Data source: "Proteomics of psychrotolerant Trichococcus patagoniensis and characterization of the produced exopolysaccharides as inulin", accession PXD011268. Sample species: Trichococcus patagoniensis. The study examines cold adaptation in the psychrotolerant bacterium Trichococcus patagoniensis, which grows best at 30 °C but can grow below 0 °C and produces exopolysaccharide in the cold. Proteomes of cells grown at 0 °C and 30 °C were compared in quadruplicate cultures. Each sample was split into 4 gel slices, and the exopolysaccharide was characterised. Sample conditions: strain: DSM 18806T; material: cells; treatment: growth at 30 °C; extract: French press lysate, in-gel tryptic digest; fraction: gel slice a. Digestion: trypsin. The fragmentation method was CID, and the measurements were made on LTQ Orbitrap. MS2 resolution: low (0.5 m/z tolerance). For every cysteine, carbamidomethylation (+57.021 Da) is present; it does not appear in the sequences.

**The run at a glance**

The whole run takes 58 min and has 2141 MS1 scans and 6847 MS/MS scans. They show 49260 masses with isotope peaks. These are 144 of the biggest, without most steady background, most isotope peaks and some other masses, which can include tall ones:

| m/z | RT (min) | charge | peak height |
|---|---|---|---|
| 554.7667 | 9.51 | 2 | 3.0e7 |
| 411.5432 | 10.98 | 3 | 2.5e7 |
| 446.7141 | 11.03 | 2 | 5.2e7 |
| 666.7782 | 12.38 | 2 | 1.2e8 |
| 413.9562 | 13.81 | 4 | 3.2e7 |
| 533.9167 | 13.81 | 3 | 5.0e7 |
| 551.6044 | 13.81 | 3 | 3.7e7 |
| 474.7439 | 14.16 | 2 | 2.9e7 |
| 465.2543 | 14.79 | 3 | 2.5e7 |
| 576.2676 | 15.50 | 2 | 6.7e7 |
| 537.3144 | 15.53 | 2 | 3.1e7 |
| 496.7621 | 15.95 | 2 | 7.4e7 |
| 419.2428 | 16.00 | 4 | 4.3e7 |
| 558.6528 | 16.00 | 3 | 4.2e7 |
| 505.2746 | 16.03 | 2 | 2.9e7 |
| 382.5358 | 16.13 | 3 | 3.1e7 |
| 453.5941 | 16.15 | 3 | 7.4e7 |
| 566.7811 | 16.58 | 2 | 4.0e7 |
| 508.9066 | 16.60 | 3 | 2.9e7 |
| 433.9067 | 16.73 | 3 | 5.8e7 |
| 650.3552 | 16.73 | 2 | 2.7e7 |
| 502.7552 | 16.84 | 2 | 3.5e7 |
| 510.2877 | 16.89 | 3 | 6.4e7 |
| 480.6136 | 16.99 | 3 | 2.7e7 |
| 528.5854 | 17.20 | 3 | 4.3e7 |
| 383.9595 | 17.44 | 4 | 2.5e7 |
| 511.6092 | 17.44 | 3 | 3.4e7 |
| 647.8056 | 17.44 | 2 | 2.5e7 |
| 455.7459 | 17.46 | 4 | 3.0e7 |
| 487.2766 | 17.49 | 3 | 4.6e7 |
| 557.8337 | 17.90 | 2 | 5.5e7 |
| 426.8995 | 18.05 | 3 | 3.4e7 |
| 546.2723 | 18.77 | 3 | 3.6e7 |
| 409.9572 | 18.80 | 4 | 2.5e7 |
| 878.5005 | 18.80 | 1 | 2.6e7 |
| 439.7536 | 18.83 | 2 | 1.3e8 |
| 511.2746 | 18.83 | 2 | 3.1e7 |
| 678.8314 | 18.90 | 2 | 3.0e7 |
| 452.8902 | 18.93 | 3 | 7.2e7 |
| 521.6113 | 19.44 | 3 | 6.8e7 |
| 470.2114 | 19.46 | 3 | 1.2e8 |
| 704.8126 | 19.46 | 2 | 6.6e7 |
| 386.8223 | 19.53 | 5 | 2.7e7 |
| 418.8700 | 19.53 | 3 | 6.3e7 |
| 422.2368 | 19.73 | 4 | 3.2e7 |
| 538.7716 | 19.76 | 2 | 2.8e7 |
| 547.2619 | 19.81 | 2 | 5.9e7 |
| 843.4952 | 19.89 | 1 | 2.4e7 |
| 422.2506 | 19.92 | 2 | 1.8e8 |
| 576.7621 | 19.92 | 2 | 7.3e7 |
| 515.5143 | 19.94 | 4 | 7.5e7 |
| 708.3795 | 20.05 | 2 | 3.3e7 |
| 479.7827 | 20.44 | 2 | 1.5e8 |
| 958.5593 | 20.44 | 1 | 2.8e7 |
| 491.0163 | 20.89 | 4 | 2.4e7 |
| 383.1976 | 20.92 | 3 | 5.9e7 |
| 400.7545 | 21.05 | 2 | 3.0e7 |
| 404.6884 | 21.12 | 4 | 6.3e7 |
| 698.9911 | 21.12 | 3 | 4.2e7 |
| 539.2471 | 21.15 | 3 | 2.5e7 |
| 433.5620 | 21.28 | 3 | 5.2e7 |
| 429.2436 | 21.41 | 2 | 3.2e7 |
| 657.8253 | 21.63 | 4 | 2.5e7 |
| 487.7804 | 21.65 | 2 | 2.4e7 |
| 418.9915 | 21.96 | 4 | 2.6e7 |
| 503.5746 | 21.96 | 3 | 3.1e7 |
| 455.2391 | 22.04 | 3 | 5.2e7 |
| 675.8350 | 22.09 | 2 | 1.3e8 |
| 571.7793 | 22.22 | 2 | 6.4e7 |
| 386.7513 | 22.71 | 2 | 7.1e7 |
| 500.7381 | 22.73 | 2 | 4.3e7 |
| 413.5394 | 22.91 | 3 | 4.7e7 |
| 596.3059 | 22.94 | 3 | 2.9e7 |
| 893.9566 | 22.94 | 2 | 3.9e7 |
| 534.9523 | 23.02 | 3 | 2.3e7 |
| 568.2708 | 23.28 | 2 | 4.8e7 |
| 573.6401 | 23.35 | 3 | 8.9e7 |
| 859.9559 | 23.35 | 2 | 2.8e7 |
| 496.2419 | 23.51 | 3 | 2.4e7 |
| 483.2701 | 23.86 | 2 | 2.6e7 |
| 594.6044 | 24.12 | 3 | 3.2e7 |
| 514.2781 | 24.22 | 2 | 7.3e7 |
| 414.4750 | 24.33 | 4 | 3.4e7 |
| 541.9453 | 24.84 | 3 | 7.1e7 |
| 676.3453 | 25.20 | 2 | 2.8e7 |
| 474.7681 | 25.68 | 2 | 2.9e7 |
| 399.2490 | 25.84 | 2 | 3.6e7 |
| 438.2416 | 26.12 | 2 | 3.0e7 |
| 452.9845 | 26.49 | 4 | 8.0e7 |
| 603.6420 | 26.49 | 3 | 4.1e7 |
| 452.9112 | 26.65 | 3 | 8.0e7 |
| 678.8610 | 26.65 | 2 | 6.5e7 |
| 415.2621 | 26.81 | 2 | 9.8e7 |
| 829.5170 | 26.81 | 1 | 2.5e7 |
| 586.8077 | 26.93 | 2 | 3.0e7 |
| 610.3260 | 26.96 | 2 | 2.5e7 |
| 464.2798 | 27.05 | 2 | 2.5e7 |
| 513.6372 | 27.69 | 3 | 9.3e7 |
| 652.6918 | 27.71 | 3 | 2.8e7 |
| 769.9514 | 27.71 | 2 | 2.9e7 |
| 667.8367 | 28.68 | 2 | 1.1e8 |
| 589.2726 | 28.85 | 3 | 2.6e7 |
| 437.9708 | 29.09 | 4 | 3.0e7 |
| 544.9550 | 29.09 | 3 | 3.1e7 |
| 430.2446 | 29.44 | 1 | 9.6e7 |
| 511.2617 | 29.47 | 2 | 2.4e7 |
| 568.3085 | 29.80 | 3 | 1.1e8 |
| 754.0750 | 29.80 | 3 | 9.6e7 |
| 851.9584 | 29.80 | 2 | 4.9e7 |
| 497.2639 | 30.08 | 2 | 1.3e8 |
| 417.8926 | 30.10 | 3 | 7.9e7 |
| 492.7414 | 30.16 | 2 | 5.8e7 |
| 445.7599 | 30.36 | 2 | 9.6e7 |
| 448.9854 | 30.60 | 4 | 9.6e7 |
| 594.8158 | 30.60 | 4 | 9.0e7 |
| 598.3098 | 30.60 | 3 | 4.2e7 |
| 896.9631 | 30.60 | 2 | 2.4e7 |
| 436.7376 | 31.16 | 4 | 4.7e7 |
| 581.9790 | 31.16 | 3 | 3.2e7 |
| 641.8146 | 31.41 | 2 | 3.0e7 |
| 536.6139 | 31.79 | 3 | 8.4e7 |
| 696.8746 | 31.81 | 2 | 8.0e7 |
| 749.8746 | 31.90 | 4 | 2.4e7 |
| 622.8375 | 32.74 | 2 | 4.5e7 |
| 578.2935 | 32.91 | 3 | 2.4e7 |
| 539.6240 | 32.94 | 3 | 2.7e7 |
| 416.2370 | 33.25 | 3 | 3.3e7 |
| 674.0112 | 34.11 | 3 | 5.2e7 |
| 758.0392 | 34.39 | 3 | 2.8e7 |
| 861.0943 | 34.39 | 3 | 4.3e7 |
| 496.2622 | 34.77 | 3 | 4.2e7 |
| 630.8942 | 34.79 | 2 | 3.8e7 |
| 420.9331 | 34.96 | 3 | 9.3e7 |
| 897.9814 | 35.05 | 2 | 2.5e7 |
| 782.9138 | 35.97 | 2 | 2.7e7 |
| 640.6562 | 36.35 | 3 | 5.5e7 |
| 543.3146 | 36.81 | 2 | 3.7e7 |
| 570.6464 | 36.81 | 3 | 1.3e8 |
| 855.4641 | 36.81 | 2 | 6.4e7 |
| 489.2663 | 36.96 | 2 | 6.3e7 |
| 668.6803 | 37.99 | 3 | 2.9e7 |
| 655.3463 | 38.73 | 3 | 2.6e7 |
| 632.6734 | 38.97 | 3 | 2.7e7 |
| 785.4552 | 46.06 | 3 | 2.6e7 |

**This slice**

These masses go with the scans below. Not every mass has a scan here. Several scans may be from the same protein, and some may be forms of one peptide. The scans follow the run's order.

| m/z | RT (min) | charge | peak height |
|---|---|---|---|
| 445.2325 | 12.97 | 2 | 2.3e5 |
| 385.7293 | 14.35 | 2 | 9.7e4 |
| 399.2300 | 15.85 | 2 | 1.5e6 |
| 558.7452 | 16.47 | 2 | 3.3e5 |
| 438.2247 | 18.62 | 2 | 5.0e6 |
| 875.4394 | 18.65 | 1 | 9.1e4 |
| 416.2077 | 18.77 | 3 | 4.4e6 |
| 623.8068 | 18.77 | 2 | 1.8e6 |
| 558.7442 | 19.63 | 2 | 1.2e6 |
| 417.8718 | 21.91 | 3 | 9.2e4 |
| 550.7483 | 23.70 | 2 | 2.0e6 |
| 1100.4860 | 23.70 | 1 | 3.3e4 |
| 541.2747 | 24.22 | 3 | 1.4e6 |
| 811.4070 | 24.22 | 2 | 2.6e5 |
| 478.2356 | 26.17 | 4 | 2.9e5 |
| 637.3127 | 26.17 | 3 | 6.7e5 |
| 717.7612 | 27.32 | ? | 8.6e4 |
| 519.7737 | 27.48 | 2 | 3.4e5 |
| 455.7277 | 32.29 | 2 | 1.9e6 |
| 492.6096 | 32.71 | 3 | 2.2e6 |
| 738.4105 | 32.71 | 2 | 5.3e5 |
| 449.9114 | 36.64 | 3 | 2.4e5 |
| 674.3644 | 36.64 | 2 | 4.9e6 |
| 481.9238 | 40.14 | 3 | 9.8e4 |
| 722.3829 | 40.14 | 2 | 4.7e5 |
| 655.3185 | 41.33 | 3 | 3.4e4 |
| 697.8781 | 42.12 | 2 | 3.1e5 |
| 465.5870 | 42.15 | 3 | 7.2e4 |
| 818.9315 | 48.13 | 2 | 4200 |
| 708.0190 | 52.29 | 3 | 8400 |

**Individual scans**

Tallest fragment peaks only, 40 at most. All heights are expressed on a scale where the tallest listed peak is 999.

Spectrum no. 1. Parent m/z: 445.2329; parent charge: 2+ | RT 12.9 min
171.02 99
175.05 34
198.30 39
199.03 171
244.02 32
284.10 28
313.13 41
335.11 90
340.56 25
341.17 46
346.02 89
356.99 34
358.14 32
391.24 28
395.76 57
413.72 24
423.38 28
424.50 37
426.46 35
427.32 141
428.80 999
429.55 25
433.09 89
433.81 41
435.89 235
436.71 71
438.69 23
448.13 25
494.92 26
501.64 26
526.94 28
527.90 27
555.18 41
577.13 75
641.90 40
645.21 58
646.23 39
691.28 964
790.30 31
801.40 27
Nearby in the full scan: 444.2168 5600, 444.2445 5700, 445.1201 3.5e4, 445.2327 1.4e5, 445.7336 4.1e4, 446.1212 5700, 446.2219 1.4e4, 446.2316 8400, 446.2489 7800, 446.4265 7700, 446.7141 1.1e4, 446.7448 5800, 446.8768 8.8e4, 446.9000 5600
Matched peaks:
| m/z | ion |
|---|---|
| 171.02 | a2+ |
| 175.05 | y1+ |
| 199.03 | b2+ |
| 313.13 | b3+ |
| 335.11 | y2+ |
| 346.02 | y5++ |
| 395.76 | y6++ |
| 435.89 | prec-H2O++ |
| 448.13 | y3+ |
| 555.18 | b5+ |
| 577.13 | y4+ |
| 691.28 | y5+ |
| 790.30 | y6+ |
Match: VVNEICR, probability 99%
Protein: ATP-dependent DNA helicase RecG (C8U37_12627, A0A2T5IAG6)

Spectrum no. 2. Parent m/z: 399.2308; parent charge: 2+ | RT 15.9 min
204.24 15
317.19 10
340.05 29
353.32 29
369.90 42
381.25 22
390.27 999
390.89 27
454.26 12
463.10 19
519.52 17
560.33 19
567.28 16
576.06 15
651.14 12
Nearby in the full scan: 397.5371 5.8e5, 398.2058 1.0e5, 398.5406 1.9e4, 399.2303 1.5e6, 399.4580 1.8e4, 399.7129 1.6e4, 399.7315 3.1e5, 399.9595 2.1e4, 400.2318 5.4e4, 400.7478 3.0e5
Matched peaks:
| m/z | ion |
|---|---|
| 390.27 | prec-H2O++ |
Match: ETLHLGK, probability 99%
Protein: Isoleucine--tRNA ligase (ileS, A0A2T5IR36)

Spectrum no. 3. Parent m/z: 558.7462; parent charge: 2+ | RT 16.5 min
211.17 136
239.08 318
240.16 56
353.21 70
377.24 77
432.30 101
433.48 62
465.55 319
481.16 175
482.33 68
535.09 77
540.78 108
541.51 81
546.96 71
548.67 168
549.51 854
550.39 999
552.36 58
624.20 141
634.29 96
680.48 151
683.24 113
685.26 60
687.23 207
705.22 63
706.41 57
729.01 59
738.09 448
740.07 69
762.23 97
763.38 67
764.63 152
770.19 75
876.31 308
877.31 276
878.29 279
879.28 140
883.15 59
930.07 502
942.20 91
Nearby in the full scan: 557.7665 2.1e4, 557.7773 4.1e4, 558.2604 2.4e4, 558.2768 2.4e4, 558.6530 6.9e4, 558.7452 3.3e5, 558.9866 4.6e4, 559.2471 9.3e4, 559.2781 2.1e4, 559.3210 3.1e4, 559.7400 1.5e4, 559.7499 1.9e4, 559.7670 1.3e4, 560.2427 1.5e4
Matched peaks:
| m/z | ion |
|---|---|
| 377.24 | y3+ |
| 465.55 | y7++ |
| 549.51 | prec-H2O++ |
| 687.23 | y5+ |
| 740.07 | b6+ |
| 930.07 | y7+ |
| 942.20 | b8+ |
Match: SVDQYM[Oxidation]MAR, probability 80% / SVDQYMM[Oxidation]AR, probability 5%
Protein: Isoleucine--tRNA ligase (ileS, A0A2T5IR36)

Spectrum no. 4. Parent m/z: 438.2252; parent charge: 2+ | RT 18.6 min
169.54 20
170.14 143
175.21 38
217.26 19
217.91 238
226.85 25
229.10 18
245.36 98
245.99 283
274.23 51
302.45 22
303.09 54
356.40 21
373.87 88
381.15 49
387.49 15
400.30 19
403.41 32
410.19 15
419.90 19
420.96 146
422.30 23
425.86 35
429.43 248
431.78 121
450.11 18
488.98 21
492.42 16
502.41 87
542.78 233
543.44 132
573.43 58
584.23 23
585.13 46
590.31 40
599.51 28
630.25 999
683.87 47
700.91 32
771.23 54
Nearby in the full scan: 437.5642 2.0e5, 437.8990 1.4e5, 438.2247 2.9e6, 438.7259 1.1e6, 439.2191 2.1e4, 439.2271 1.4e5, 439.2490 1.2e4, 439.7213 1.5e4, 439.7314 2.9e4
Matched peaks:
| m/z | ion |
|---|---|
| 175.21 | y1+ |
| 217.91 | a2+ |
| 245.99 | b2+ |
| 274.23 | y2+ |
| 303.09 | b3+ |
| 381.15 | y7++ |
| 429.43 | prec-H2O++ |
| 488.98 | b5+ |
| 502.41 | y4+ |
| 573.43 | y5+ |
| 584.23 | b6-H2O+ |
| 585.13 | b6-NH3+ |
| 630.25 | y6+ |
Match: NMGADIVR, probability 99%
Protein: Isoleucine--tRNA ligase (ileS, A0A2T5IR36)

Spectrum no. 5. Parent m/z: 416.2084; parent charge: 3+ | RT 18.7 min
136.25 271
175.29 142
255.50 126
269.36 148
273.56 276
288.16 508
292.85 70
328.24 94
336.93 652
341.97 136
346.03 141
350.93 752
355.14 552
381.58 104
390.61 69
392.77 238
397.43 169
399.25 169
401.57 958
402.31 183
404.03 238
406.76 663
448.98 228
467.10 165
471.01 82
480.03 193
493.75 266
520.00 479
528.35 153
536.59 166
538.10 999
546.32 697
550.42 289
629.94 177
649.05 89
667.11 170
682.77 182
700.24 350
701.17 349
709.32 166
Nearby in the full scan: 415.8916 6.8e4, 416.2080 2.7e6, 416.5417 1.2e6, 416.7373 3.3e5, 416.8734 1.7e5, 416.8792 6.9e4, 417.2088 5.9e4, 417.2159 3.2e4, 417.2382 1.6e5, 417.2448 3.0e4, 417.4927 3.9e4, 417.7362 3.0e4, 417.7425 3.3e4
Matched peaks:
| m/z | ion |
|---|---|
| 273.56 | y4++ |
| 288.16 | y2+ |
| 350.93 | b6++ |
| 355.14 | y5++ |
| 390.61 | y6++ |
| 399.25 | y3-H2O+ |
| 406.76 | b7-H2O++ |
| 467.10 | b4+ |
| 480.03 | b8++ |
| 536.59 | b9++ |
| 538.10 | b5+ |
| 546.32 | y4+ |
| 709.32 | y5+ |
Match: EHTVAYEELR, probability 99%
Protein: Isoleucine--tRNA ligase (ileS, A0A2T5IR36)

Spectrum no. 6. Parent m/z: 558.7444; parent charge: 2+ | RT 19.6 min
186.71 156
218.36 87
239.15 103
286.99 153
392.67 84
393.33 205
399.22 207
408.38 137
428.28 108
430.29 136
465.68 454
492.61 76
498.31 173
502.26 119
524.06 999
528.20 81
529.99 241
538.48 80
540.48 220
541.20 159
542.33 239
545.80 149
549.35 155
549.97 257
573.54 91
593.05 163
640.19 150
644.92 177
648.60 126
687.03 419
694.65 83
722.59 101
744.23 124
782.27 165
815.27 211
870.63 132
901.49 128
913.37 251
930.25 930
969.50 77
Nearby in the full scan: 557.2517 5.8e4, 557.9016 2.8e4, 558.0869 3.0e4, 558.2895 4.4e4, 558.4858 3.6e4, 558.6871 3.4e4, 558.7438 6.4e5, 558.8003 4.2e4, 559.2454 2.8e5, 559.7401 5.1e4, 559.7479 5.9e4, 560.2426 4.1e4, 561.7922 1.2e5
Matched peaks:
| m/z | ion |
|---|---|
| 408.38 | y6++ |
| 465.68 | y7++ |
| 524.06 | y4+ |
| 593.05 | b5+ |
| 687.03 | y5+ |
| 815.27 | y6+ |
| 930.25 | y7+ |
Match: SVDQYMM[Oxidation]AR, probability 90% / SVDQYM[Oxidation]MAR, probability 10%
Protein: Isoleucine--tRNA ligase (ileS, A0A2T5IR36)

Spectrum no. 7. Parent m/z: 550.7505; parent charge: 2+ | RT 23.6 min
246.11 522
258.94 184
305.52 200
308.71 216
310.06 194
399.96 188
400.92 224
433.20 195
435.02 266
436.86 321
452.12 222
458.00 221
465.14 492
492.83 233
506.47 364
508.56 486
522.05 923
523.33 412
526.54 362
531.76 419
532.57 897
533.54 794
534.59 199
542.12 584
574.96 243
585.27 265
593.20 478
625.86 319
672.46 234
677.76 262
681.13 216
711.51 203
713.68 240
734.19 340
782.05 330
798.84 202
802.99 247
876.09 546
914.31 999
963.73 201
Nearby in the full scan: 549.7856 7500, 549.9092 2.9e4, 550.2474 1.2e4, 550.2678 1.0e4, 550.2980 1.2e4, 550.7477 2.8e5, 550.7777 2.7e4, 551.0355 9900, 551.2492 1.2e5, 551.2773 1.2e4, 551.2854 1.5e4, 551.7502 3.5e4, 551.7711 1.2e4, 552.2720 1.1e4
Against scan 6, this peptide measures about 15.99 Da lighter. The peaks in common include that scan's b5+. Shifted by that mass, divided by the ion's charge: scan 6's y7+ to 914.31, y7++ to 458.00.
Matched peaks:
| m/z | ion |
|---|---|
| 246.11 | y2+ |
| 458.00 | y7++ |
| 542.12 | prec-H2O++ |
| 593.20 | b5+ |
| 914.31 | y7+ |
Match: SVDQYMMAR, probability 90%
Protein: Isoleucine--tRNA ligase (ileS, A0A2T5IR36)

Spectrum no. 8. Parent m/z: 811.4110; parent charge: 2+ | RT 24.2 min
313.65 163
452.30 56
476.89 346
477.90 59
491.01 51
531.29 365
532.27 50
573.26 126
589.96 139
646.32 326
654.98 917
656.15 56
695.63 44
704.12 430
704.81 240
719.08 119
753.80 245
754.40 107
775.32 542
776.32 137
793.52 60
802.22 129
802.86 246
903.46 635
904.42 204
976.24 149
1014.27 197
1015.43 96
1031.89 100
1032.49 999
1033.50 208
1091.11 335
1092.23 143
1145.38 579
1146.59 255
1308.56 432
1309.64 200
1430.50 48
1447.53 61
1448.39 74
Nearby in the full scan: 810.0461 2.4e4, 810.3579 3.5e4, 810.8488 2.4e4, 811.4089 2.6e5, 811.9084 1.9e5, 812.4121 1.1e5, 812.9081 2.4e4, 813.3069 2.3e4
Matched peaks:
| m/z | ion |
|---|---|
| 452.30 | y7++ |
| 476.89 | b4+ |
| 477.90 | b4+ isotope |
| 531.29 | y4+ |
| 532.27 | y4+ isotope |
| 573.26 | y9++ or b5-NH3+ |
| 589.96 | b5+ |
| 646.32 | y5+ |
| 654.98 | y10++ |
| 704.12 | y11++ |
| 719.08 | b6+ |
| 753.80 | y12++ |
| 775.32 | y6+ |
| 776.32 | y6+ isotope |
| 802.22 | prec-H2O++ |
| 903.46 | y7+ |
| 904.42 | y7+ isotope |
| 976.24 | b8+ |
| 1014.27 | y8-H2O+ |
| 1015.43 | y8-H2O+ isotope |
| 1032.49 | y8+ |
| 1033.50 | y8+ isotope |
| 1145.38 | y9+ |
| 1308.56 | y10+ |
| 1309.64 | y10+ isotope |
| 1430.50 | b12-NH3+ |
| 1447.53 | b12+ |
Match: DVVYIEKEDNLER, probability 99%
Protein: Isoleucine--tRNA ligase (ileS, A0A2T5IR36)

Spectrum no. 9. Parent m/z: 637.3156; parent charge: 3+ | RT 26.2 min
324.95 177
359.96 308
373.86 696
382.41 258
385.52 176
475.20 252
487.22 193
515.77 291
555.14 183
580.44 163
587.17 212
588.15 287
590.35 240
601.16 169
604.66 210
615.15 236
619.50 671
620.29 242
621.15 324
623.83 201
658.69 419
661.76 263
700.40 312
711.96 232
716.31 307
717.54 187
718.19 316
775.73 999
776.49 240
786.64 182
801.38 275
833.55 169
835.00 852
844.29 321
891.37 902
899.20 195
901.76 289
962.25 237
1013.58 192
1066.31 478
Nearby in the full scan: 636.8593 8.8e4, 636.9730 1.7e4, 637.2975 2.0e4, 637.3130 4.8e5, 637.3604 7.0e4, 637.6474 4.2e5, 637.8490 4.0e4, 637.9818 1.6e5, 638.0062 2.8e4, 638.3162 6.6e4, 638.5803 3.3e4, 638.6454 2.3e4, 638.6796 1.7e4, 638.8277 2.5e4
Matched peaks:
| m/z | ion |
|---|---|
| 359.96 | y3+ |
| 475.20 | y4+ |
| 515.77 | y8++ |
| 588.15 | y5+ |
| 623.83 | y10-H2O++ |
| 661.76 | b10++ |
| 716.31 | y6+ |
| 718.19 | b11++ |
| 775.73 | b12++ |
| 835.00 | y13++ |
| 844.29 | y7+ |
| 891.37 | y14++ |
| 1066.31 | b8+ |
Match: KLCEDYAWKQIDGQR, probability 99%
Protein: Isoleucine--tRNA ligase (ileS, A0A2T5IR36)

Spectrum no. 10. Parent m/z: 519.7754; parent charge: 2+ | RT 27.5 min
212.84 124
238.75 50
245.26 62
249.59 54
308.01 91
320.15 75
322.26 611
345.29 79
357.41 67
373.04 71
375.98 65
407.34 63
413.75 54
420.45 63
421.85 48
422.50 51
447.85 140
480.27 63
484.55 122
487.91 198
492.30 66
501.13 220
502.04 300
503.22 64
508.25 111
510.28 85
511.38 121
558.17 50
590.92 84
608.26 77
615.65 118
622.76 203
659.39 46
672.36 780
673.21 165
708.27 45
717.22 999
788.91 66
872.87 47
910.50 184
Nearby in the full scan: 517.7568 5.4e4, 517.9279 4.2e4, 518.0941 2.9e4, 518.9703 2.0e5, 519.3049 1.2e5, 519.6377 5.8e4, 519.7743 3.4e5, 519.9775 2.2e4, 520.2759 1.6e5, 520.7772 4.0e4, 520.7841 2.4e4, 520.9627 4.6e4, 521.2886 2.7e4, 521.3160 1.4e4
Matched peaks:
| m/z | ion |
|---|---|
| 322.26 | y2+ |
| 508.25 | y4+ |
| 708.27 | y6+ |
| 717.22 | b7+ |
| 910.50 | y8+ |
Match: KAMSLADFR, probability 99%
Protein: Isoleucine--tRNA ligase (ileS, A0A2T5IR36)

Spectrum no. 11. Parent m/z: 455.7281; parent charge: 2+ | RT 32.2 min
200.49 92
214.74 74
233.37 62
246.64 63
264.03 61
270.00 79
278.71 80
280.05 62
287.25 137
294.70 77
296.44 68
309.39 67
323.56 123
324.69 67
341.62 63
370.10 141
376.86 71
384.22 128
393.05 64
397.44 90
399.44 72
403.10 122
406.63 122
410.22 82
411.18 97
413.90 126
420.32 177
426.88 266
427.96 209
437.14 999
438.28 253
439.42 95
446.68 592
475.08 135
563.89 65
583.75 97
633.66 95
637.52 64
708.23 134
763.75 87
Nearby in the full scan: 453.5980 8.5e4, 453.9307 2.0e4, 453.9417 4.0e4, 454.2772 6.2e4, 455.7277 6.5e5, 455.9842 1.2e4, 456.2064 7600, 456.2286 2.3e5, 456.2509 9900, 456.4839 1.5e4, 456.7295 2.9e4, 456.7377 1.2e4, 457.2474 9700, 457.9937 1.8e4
Matched peaks:
| m/z | ion |
|---|---|
| 403.10 | b4+ |
| 420.32 | y7++ |
| 437.14 | y3+ |
| 438.28 | y3+ isotope |
| 446.68 | prec-H2O++ |
| 708.23 | y6+ |
Match: AMSLADFR, probability 90%
Protein: Isoleucine--tRNA ligase (ileS, A0A2T5IR36)

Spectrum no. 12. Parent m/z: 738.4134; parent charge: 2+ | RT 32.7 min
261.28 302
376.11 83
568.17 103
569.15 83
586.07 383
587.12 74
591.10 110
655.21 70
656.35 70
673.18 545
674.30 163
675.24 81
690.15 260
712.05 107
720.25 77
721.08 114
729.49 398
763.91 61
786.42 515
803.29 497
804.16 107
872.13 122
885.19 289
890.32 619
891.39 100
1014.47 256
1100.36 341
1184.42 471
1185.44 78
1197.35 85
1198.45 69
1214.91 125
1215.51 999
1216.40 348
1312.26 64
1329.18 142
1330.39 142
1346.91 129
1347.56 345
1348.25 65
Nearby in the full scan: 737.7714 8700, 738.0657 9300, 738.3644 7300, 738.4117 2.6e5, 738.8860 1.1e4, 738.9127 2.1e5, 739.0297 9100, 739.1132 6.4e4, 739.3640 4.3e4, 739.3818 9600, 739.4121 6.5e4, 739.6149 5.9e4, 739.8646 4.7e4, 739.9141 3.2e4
Matched peaks:
| m/z | ion |
|---|---|
| 261.28 | y2+ |
| 376.11 | y3+ |
| 568.17 | y5-H2O+ |
| 586.07 | y5+ |
| 587.12 | y5+ isotope |
| 591.10 | b5+ |
| 655.21 | y6-H2O+ |
| 673.18 | y6+ |
| 674.30 | y6+ isotope |
| 690.15 | b6+ |
| 729.49 | prec-H2O++ |
| 786.42 | y7+ |
| 803.29 | b7+ |
| 804.16 | b7+ isotope |
| 872.13 | b8-H2O+ |
| 885.19 | y8+ |
| 890.32 | b8+ |
| 891.39 | b8+ isotope |
| 1014.47 | y9+ |
| 1100.36 | b10+ |
| 1184.42 | y11+ |
| 1185.44 | y11+ isotope |
| 1197.35 | b11-H2O+ |
| 1215.51 | b11+ |
| 1216.40 | b11+ isotope |
| 1330.39 | y12-NH3+ |
| 1347.56 | y12+ |
Match: KYGLEVLSPIDNK, probability 99%
Protein: Isoleucine--tRNA ligase (ileS, A0A2T5IR36)

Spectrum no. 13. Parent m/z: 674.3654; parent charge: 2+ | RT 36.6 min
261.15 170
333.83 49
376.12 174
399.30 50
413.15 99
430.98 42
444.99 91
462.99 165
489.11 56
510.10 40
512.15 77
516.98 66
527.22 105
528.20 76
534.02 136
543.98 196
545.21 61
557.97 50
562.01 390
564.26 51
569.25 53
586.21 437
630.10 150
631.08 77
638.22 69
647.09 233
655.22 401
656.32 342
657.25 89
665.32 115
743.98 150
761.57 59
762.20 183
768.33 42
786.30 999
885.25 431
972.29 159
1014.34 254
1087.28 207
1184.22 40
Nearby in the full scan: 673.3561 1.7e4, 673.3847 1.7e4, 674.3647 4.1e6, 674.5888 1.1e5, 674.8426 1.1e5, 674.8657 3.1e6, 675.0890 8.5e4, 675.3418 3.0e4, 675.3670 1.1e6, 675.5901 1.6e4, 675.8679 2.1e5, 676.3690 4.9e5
Against scan 12, the neutral mass is about 128.10 Da lighter. The peaks in common include that scan's y2+, y3+, y5+, y7+, y8+ and y9+. Shifted by that mass: scan 12's b5+ to 462.99 (b4+ here), b6+ to 562.01 (b5+ here), b8+ to 762.20 (b7+ here), b10+ to 972.29 (b9+ here), b11+ to 1087.28 (b10+ here).
Matched peaks:
| m/z | ion |
|---|---|
| 261.15 | y2+ |
| 333.83 | b3+ |
| 376.12 | y3+ |
| 444.99 | b4-H2O+ |
| 462.99 | b4+ |
| 489.11 | y4+ |
| 534.02 | a5+ |
| 543.98 | b5-H2O+ |
| 562.01 | b5+ |
| 564.26 | y10++ |
| 569.25 | y5-NH3+ |
| 586.21 | y5+ |
| 647.09 | a6+ |
| 665.32 | prec-H2O++ |
| 762.20 | b7+ |
| 768.33 | y7-H2O+ |
| 786.30 | y7+ |
| 885.25 | y8+ |
| 972.29 | b9+ |
| 1014.34 | y9+ |
| 1087.28 | b10+ |
Match: YGLEVLSPIDNK, probability 99%
Protein: Isoleucine--tRNA ligase (ileS, A0A2T5IR36)

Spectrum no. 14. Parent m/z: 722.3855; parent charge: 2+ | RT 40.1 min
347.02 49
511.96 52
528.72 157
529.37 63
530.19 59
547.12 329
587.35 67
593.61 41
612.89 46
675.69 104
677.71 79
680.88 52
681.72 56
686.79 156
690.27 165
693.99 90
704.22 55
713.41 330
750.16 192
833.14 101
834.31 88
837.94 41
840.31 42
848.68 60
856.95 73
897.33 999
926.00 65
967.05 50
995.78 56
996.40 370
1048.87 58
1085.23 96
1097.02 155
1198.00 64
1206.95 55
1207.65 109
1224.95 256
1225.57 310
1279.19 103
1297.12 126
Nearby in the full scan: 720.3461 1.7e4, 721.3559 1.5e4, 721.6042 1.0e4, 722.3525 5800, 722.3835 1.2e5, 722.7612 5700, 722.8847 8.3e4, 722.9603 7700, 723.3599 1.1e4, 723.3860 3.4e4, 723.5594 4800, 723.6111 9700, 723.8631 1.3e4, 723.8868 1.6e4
Matched peaks:
| m/z | ion |
|---|---|
| 347.02 | b3+ |
| 547.12 | b5+ |
| 587.35 | y5+ |
| 677.71 | y11-H2O++ |
| 686.79 | y11++ |
| 693.99 | b6+ |
| 713.41 | prec-H2O++ |
| 750.16 | y6+ |
| 840.31 | b7-NH3+ |
| 897.33 | y7+ |
| 996.40 | y8+ |
| 1085.23 | b9+ |
| 1207.65 | y10-H2O+ |
| 1225.57 | y10+ |
Match: AM[Oxidation]QTVFYEVLVK, probability 99%
Protein: Isoleucine--tRNA ligase (ileS, A0A2T5IR36)

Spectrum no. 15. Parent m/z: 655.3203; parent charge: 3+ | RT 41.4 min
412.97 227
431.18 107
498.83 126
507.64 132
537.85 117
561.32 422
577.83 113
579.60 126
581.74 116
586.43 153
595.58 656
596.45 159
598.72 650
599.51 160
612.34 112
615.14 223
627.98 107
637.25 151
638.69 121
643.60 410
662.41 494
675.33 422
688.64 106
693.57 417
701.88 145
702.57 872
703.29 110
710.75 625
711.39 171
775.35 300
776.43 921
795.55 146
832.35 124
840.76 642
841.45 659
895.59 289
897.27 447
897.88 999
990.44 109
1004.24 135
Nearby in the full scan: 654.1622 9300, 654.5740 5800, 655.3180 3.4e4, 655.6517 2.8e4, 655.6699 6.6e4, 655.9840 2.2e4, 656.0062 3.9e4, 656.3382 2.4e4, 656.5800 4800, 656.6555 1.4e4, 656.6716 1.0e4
Matched peaks:
| m/z | ion |
|---|---|
| 412.97 | b4+ |
| 595.58 | b11++ |
| 598.72 | y16+++ |
| 615.14 | b6+ |
| 675.33 | y12++ |
| 710.75 | y13++ |
| 775.35 | y7+ |
| 776.43 | y14++ |
| 840.76 | y15++ |
| 897.88 | y16++ |
Match: VAIEMASPFGWEHYAGAK, probability 90%
Protein: Transketolase (C8U37_11147, A0A2T5IJH5)

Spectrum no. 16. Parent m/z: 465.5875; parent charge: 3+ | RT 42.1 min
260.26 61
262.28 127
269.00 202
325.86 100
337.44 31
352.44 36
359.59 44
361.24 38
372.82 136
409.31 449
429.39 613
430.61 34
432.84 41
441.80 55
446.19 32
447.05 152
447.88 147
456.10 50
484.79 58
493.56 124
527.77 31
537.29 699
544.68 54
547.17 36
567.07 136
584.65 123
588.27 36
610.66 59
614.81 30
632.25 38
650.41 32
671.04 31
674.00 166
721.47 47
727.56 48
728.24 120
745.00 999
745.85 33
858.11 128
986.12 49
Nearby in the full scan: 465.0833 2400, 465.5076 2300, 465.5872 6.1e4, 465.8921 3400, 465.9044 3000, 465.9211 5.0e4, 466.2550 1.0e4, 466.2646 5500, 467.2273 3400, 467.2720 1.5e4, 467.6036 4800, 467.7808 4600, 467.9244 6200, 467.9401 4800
Matched peaks:
| m/z | ion |
|---|---|
| 262.28 | y2+ |
| 269.00 | y4++ |
| 325.86 | y5++ |
| 337.44 | b6++ |
| 361.24 | y6++ |
| 372.82 | b7++ |
| 409.31 | y3+ |
| 429.39 | b8++ |
| 484.79 | b9-H2O++ |
| 493.56 | b9++ |
| 527.77 | y9++ |
| 537.29 | y4+ |
| 567.07 | b10++ |
| 584.65 | y10++ |
| 610.66 | b11++ |
| 674.00 | b6+ |
| 728.24 | b7-NH3+ |
| 745.00 | b7+ |
| 745.85 | b7+ isotope |
| 858.11 | b8+ |
Match: ILNGFEALQFSR, probability 99%
Protein: LytR family transcriptional attenuator (C8U37_102135, A0A2T5IQC6)

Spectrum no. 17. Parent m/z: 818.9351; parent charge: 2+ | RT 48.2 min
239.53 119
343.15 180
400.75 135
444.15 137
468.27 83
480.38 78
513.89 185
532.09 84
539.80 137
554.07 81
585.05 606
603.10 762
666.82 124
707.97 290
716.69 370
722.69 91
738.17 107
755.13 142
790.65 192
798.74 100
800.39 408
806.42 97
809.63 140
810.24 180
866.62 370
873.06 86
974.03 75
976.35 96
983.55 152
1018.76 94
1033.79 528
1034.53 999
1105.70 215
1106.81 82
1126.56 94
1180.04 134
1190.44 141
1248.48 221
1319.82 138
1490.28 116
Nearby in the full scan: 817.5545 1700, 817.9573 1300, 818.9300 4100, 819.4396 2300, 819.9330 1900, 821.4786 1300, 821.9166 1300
Matched peaks:
| m/z | ion |
|---|---|
| 603.10 | b6+ |
| 707.97 | y13-H2O++ |
| 716.69 | y13++ |
| 790.65 | y14++ |
| 809.63 | prec-H2O++ |
| 976.35 | b9+ |
| 1034.53 | y9+ |
| 1190.44 | b11+ |
| 1248.48 | y11+ |
| 1319.82 | y12+ |
Match: GFIATLPFELTDGQK, probability 99%
Protein: ATP-dependent DNA helicase RecG (C8U37_12627, A0A2T5IAG6)

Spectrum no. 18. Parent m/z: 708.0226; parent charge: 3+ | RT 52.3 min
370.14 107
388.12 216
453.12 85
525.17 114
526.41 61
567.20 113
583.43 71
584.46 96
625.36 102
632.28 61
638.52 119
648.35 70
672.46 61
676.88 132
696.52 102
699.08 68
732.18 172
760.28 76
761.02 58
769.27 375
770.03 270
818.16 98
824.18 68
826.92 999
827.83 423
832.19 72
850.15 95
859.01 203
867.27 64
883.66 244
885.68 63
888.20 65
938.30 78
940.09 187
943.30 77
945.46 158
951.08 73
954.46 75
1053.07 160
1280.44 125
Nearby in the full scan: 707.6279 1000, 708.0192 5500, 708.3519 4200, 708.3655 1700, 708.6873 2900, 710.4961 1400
Matched peaks:
| m/z | ion |
|---|---|
| 370.14 | y4-H2O+ |
| 388.12 | y4+ |
| 453.12 | b4-NH3+ |
| 525.17 | y5+ |
| 567.20 | b5-H2O+ |
| 638.52 | y6+ |
| 648.35 | y11++ |
| 760.28 | y13-H2O++ |
| 769.27 | y13++ |
| 824.18 | y7+ |
| 826.92 | y14++ |
| 859.01 | b14-H2O++ |
| 883.66 | y15++ |
| 938.30 | b8-H2O+ |
| 940.09 | y16++ |
| 951.08 | b16-H2O++ |
| 1280.44 | b11-H2O+ |
Match: QDILDEIENVEWLHPSGK, probability 99%
Protein: Isoleucine--tRNA ligase (ileS, A0A2T5IR36)

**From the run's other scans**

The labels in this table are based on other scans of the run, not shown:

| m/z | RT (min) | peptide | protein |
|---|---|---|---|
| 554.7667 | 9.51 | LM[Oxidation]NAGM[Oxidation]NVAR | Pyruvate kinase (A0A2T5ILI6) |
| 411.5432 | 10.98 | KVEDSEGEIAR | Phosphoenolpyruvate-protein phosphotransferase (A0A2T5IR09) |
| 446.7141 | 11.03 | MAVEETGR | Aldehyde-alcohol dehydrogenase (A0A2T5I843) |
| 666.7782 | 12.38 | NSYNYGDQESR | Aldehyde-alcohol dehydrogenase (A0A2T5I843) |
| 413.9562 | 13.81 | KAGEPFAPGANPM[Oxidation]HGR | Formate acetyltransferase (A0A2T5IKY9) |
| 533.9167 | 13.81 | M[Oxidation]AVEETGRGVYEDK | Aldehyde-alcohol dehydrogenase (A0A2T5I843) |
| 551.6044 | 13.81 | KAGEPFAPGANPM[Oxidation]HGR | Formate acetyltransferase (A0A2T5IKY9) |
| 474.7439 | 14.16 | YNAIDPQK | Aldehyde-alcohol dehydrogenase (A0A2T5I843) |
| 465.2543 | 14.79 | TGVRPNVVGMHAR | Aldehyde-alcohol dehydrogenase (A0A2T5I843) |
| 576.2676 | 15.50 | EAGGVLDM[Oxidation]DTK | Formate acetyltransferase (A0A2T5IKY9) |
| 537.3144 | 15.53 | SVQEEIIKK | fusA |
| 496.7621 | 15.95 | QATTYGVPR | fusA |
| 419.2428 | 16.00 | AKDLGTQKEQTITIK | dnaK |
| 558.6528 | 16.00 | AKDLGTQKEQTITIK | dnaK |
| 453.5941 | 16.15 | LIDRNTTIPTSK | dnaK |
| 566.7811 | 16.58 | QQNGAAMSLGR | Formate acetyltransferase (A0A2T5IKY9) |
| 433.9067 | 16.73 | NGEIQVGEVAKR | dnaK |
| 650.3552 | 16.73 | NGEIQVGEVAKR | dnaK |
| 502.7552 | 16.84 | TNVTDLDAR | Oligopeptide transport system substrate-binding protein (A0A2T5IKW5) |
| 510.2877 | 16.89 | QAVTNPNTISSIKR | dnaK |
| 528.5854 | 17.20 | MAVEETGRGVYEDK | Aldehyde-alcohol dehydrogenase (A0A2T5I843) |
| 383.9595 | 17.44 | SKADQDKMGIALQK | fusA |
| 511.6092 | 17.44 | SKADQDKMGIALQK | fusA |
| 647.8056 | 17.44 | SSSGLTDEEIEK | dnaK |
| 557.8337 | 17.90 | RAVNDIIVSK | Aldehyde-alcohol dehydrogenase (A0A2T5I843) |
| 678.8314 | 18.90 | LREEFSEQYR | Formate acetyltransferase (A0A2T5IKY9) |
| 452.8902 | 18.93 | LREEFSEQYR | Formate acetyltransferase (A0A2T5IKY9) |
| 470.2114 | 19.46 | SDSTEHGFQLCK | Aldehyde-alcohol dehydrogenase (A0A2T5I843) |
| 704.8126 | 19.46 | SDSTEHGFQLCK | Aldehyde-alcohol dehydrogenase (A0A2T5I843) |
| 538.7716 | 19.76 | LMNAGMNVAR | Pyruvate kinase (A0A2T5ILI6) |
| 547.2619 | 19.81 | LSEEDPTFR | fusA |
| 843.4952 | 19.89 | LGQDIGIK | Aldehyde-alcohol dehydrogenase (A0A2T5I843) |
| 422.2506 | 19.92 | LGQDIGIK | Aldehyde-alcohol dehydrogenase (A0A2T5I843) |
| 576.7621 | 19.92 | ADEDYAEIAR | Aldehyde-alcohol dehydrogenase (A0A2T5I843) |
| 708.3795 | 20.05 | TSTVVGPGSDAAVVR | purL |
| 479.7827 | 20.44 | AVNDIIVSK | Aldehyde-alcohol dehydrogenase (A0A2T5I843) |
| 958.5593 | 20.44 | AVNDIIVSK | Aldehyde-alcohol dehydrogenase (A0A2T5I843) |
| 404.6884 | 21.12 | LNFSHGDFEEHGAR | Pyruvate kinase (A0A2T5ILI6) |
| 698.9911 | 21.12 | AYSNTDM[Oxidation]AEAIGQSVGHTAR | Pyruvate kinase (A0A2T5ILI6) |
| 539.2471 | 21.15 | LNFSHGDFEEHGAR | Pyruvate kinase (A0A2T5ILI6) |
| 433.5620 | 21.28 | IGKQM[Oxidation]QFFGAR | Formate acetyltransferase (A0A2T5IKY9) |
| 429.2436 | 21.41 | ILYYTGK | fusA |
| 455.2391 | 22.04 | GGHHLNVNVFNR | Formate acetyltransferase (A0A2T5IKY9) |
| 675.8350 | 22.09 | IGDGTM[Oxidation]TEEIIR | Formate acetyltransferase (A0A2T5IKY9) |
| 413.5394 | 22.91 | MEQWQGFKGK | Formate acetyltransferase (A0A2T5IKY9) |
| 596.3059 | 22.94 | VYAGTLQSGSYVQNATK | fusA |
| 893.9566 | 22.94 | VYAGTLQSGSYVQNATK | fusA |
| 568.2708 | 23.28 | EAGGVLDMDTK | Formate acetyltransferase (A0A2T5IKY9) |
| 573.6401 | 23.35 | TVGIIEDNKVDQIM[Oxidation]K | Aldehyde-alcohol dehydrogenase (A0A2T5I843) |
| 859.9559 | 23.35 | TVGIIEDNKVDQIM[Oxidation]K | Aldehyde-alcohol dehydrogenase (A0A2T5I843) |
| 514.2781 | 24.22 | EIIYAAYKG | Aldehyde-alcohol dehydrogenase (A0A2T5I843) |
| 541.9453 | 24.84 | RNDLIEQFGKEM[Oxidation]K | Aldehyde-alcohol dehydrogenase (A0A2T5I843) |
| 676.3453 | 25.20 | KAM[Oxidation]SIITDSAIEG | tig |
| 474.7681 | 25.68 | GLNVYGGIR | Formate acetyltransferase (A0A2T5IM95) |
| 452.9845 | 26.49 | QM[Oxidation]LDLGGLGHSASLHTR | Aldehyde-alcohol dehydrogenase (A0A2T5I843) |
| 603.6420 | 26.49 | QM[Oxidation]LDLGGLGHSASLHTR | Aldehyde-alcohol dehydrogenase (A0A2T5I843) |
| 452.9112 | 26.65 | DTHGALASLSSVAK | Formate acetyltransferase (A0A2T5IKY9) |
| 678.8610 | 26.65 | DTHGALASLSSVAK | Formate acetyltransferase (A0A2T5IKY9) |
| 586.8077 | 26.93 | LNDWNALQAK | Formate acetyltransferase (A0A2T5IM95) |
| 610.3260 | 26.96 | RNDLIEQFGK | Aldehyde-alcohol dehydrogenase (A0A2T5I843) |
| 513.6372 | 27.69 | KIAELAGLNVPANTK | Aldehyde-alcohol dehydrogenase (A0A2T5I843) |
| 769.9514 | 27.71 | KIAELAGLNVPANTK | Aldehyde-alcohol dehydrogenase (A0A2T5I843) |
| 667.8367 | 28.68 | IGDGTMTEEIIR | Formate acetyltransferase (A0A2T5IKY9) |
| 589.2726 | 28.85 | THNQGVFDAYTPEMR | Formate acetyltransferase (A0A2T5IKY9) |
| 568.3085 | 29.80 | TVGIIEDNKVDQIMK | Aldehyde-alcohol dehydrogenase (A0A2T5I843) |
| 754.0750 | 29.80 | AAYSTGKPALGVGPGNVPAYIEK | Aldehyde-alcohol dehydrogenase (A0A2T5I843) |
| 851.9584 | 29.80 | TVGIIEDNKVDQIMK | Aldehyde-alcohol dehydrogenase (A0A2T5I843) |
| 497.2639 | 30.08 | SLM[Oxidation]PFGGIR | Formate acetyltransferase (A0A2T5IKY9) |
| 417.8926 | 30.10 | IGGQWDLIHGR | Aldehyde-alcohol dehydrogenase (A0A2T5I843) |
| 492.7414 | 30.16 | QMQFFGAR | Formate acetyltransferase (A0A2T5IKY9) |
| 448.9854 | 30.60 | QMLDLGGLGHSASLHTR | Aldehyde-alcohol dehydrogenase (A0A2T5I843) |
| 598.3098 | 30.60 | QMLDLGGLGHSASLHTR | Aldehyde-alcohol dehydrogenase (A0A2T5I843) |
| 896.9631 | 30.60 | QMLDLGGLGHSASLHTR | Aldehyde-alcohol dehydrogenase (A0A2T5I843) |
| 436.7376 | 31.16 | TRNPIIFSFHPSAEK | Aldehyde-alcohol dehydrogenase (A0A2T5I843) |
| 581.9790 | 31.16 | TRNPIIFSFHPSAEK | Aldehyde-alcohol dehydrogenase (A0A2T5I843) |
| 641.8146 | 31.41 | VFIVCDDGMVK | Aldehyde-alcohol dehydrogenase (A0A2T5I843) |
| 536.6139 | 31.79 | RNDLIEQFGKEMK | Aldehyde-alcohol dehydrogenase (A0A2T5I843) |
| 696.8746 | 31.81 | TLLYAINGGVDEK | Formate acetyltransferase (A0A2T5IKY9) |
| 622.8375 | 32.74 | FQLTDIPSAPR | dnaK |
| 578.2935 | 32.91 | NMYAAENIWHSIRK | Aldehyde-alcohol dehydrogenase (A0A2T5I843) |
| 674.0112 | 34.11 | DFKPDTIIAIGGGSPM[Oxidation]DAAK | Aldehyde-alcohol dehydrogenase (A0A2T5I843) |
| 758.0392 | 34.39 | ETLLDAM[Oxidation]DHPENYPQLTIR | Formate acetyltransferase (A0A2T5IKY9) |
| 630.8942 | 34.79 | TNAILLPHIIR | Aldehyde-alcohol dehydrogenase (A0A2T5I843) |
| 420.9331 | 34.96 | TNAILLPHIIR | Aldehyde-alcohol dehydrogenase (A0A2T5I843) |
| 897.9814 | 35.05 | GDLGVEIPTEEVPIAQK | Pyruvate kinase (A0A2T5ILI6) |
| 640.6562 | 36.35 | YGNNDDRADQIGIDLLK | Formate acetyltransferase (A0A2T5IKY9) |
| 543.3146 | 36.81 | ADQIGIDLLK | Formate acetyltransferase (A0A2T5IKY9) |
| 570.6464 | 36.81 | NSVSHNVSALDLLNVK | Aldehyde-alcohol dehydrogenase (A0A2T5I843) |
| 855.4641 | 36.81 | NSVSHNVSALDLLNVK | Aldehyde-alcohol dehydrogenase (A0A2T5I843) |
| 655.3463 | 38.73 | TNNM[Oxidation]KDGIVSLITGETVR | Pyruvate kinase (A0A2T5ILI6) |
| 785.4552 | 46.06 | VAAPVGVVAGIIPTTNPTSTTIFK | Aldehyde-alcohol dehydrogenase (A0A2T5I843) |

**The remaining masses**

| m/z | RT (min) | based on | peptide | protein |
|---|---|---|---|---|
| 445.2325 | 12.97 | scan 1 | VVNEICR | ATP-dependent DNA helicase RecG (A0A2T5IAG6) |
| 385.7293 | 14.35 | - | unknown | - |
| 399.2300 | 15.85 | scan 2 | ETLHLGK | ileS |
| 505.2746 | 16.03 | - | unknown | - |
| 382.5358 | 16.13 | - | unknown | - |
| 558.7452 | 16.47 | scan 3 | SVDQYM[Oxidation]MAR (site uncertain) | ileS |
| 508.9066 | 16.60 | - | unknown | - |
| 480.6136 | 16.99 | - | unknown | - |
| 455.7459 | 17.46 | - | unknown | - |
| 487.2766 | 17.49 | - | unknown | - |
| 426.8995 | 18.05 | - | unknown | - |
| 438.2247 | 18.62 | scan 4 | NMGADIVR | ileS |
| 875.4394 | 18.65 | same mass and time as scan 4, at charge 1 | NMGADIVR | ileS |
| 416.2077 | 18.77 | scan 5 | EHTVAYEELR | ileS |
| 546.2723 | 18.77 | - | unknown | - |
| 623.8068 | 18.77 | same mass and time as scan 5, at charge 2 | EHTVAYEELR | ileS |
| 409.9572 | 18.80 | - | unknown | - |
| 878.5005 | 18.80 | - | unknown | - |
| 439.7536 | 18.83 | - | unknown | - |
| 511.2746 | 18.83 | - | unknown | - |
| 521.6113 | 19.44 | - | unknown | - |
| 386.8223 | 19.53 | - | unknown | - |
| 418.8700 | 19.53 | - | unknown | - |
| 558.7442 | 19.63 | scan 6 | SVDQYMM[Oxidation]AR (site uncertain) | ileS |
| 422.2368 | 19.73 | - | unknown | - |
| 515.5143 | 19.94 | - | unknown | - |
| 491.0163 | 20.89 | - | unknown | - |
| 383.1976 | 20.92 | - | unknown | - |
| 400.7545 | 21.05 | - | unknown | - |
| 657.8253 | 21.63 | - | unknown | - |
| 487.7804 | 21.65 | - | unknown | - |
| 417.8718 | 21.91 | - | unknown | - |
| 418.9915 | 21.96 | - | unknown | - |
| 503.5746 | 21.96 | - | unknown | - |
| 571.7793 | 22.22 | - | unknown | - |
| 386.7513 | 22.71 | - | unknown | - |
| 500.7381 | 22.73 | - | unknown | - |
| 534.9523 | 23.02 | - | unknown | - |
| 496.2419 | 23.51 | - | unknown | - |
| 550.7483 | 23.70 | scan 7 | SVDQYMMAR | ileS |
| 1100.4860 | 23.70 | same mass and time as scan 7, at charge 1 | SVDQYMMAR | ileS |
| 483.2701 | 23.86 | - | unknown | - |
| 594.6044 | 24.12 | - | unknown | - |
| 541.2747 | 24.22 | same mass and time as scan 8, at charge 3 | DVVYIEKEDNLER | ileS |
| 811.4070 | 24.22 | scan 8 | DVVYIEKEDNLER | ileS |
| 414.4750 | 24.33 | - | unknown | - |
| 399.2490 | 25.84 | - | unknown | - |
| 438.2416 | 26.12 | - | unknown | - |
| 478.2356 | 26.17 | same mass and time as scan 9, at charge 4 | KLCEDYAWKQIDGQR | ileS |
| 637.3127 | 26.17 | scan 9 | KLCEDYAWKQIDGQR | ileS |
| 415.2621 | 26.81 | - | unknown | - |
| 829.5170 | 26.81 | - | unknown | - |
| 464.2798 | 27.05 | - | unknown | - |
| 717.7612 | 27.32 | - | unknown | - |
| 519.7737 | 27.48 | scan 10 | KAMSLADFR | ileS |
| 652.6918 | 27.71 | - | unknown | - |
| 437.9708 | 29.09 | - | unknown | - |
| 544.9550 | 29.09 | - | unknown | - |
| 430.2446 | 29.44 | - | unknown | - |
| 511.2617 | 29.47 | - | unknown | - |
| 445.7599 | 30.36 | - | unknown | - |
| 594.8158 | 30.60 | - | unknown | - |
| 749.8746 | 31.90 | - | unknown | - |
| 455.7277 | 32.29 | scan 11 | AMSLADFR | ileS |
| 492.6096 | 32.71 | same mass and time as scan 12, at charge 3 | KYGLEVLSPIDNK | ileS |
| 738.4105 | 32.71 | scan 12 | KYGLEVLSPIDNK | ileS |
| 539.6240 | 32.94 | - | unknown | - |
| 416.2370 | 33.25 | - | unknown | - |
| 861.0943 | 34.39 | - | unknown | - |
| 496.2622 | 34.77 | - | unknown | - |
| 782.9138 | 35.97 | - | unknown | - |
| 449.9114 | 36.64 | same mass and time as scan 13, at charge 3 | YGLEVLSPIDNK | ileS |
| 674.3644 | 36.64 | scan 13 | YGLEVLSPIDNK | ileS |
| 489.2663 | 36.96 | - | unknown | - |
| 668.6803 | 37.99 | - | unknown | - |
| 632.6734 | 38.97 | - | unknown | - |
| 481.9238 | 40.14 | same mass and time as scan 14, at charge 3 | AM[Oxidation]QTVFYEVLVK | ileS |
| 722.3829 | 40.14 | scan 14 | AM[Oxidation]QTVFYEVLVK | ileS |
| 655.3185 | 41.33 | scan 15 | VAIEMASPFGWEHYAGAK | Transketolase (A0A2T5IJH5) |
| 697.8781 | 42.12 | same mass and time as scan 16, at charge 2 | ILNGFEALQFSR | LytR family transcriptional attenuator (A0A2T5IQC6) |
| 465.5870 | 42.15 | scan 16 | ILNGFEALQFSR | LytR family transcriptional attenuator (A0A2T5IQC6) |
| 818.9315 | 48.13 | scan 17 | GFIATLPFELTDGQK | ATP-dependent DNA helicase RecG (A0A2T5IAG6) |
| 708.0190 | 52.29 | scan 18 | QDILDEIENVEWLHPSGK | ileS |

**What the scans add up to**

- Scans 1 and 17: 2 peptides of ATP-dependent DNA helicase RecG (C8U37_12627, A0A2T5IAG6). These scans cover residues 253-267 and 269-275 of its 686 residues.
- Scans 2, 3, 4, 5, 6, 7, 8, 9, 10, 11, 12, 13, 14 and 18: 12 peptides of Isoleucine--tRNA ligase (ileS, A0A2T5IR36). These scans cover residues 5-11, 113-136, 338-350, 419-436, 610-617, 664-682, 724-736 and 738-749 of its 926 residues.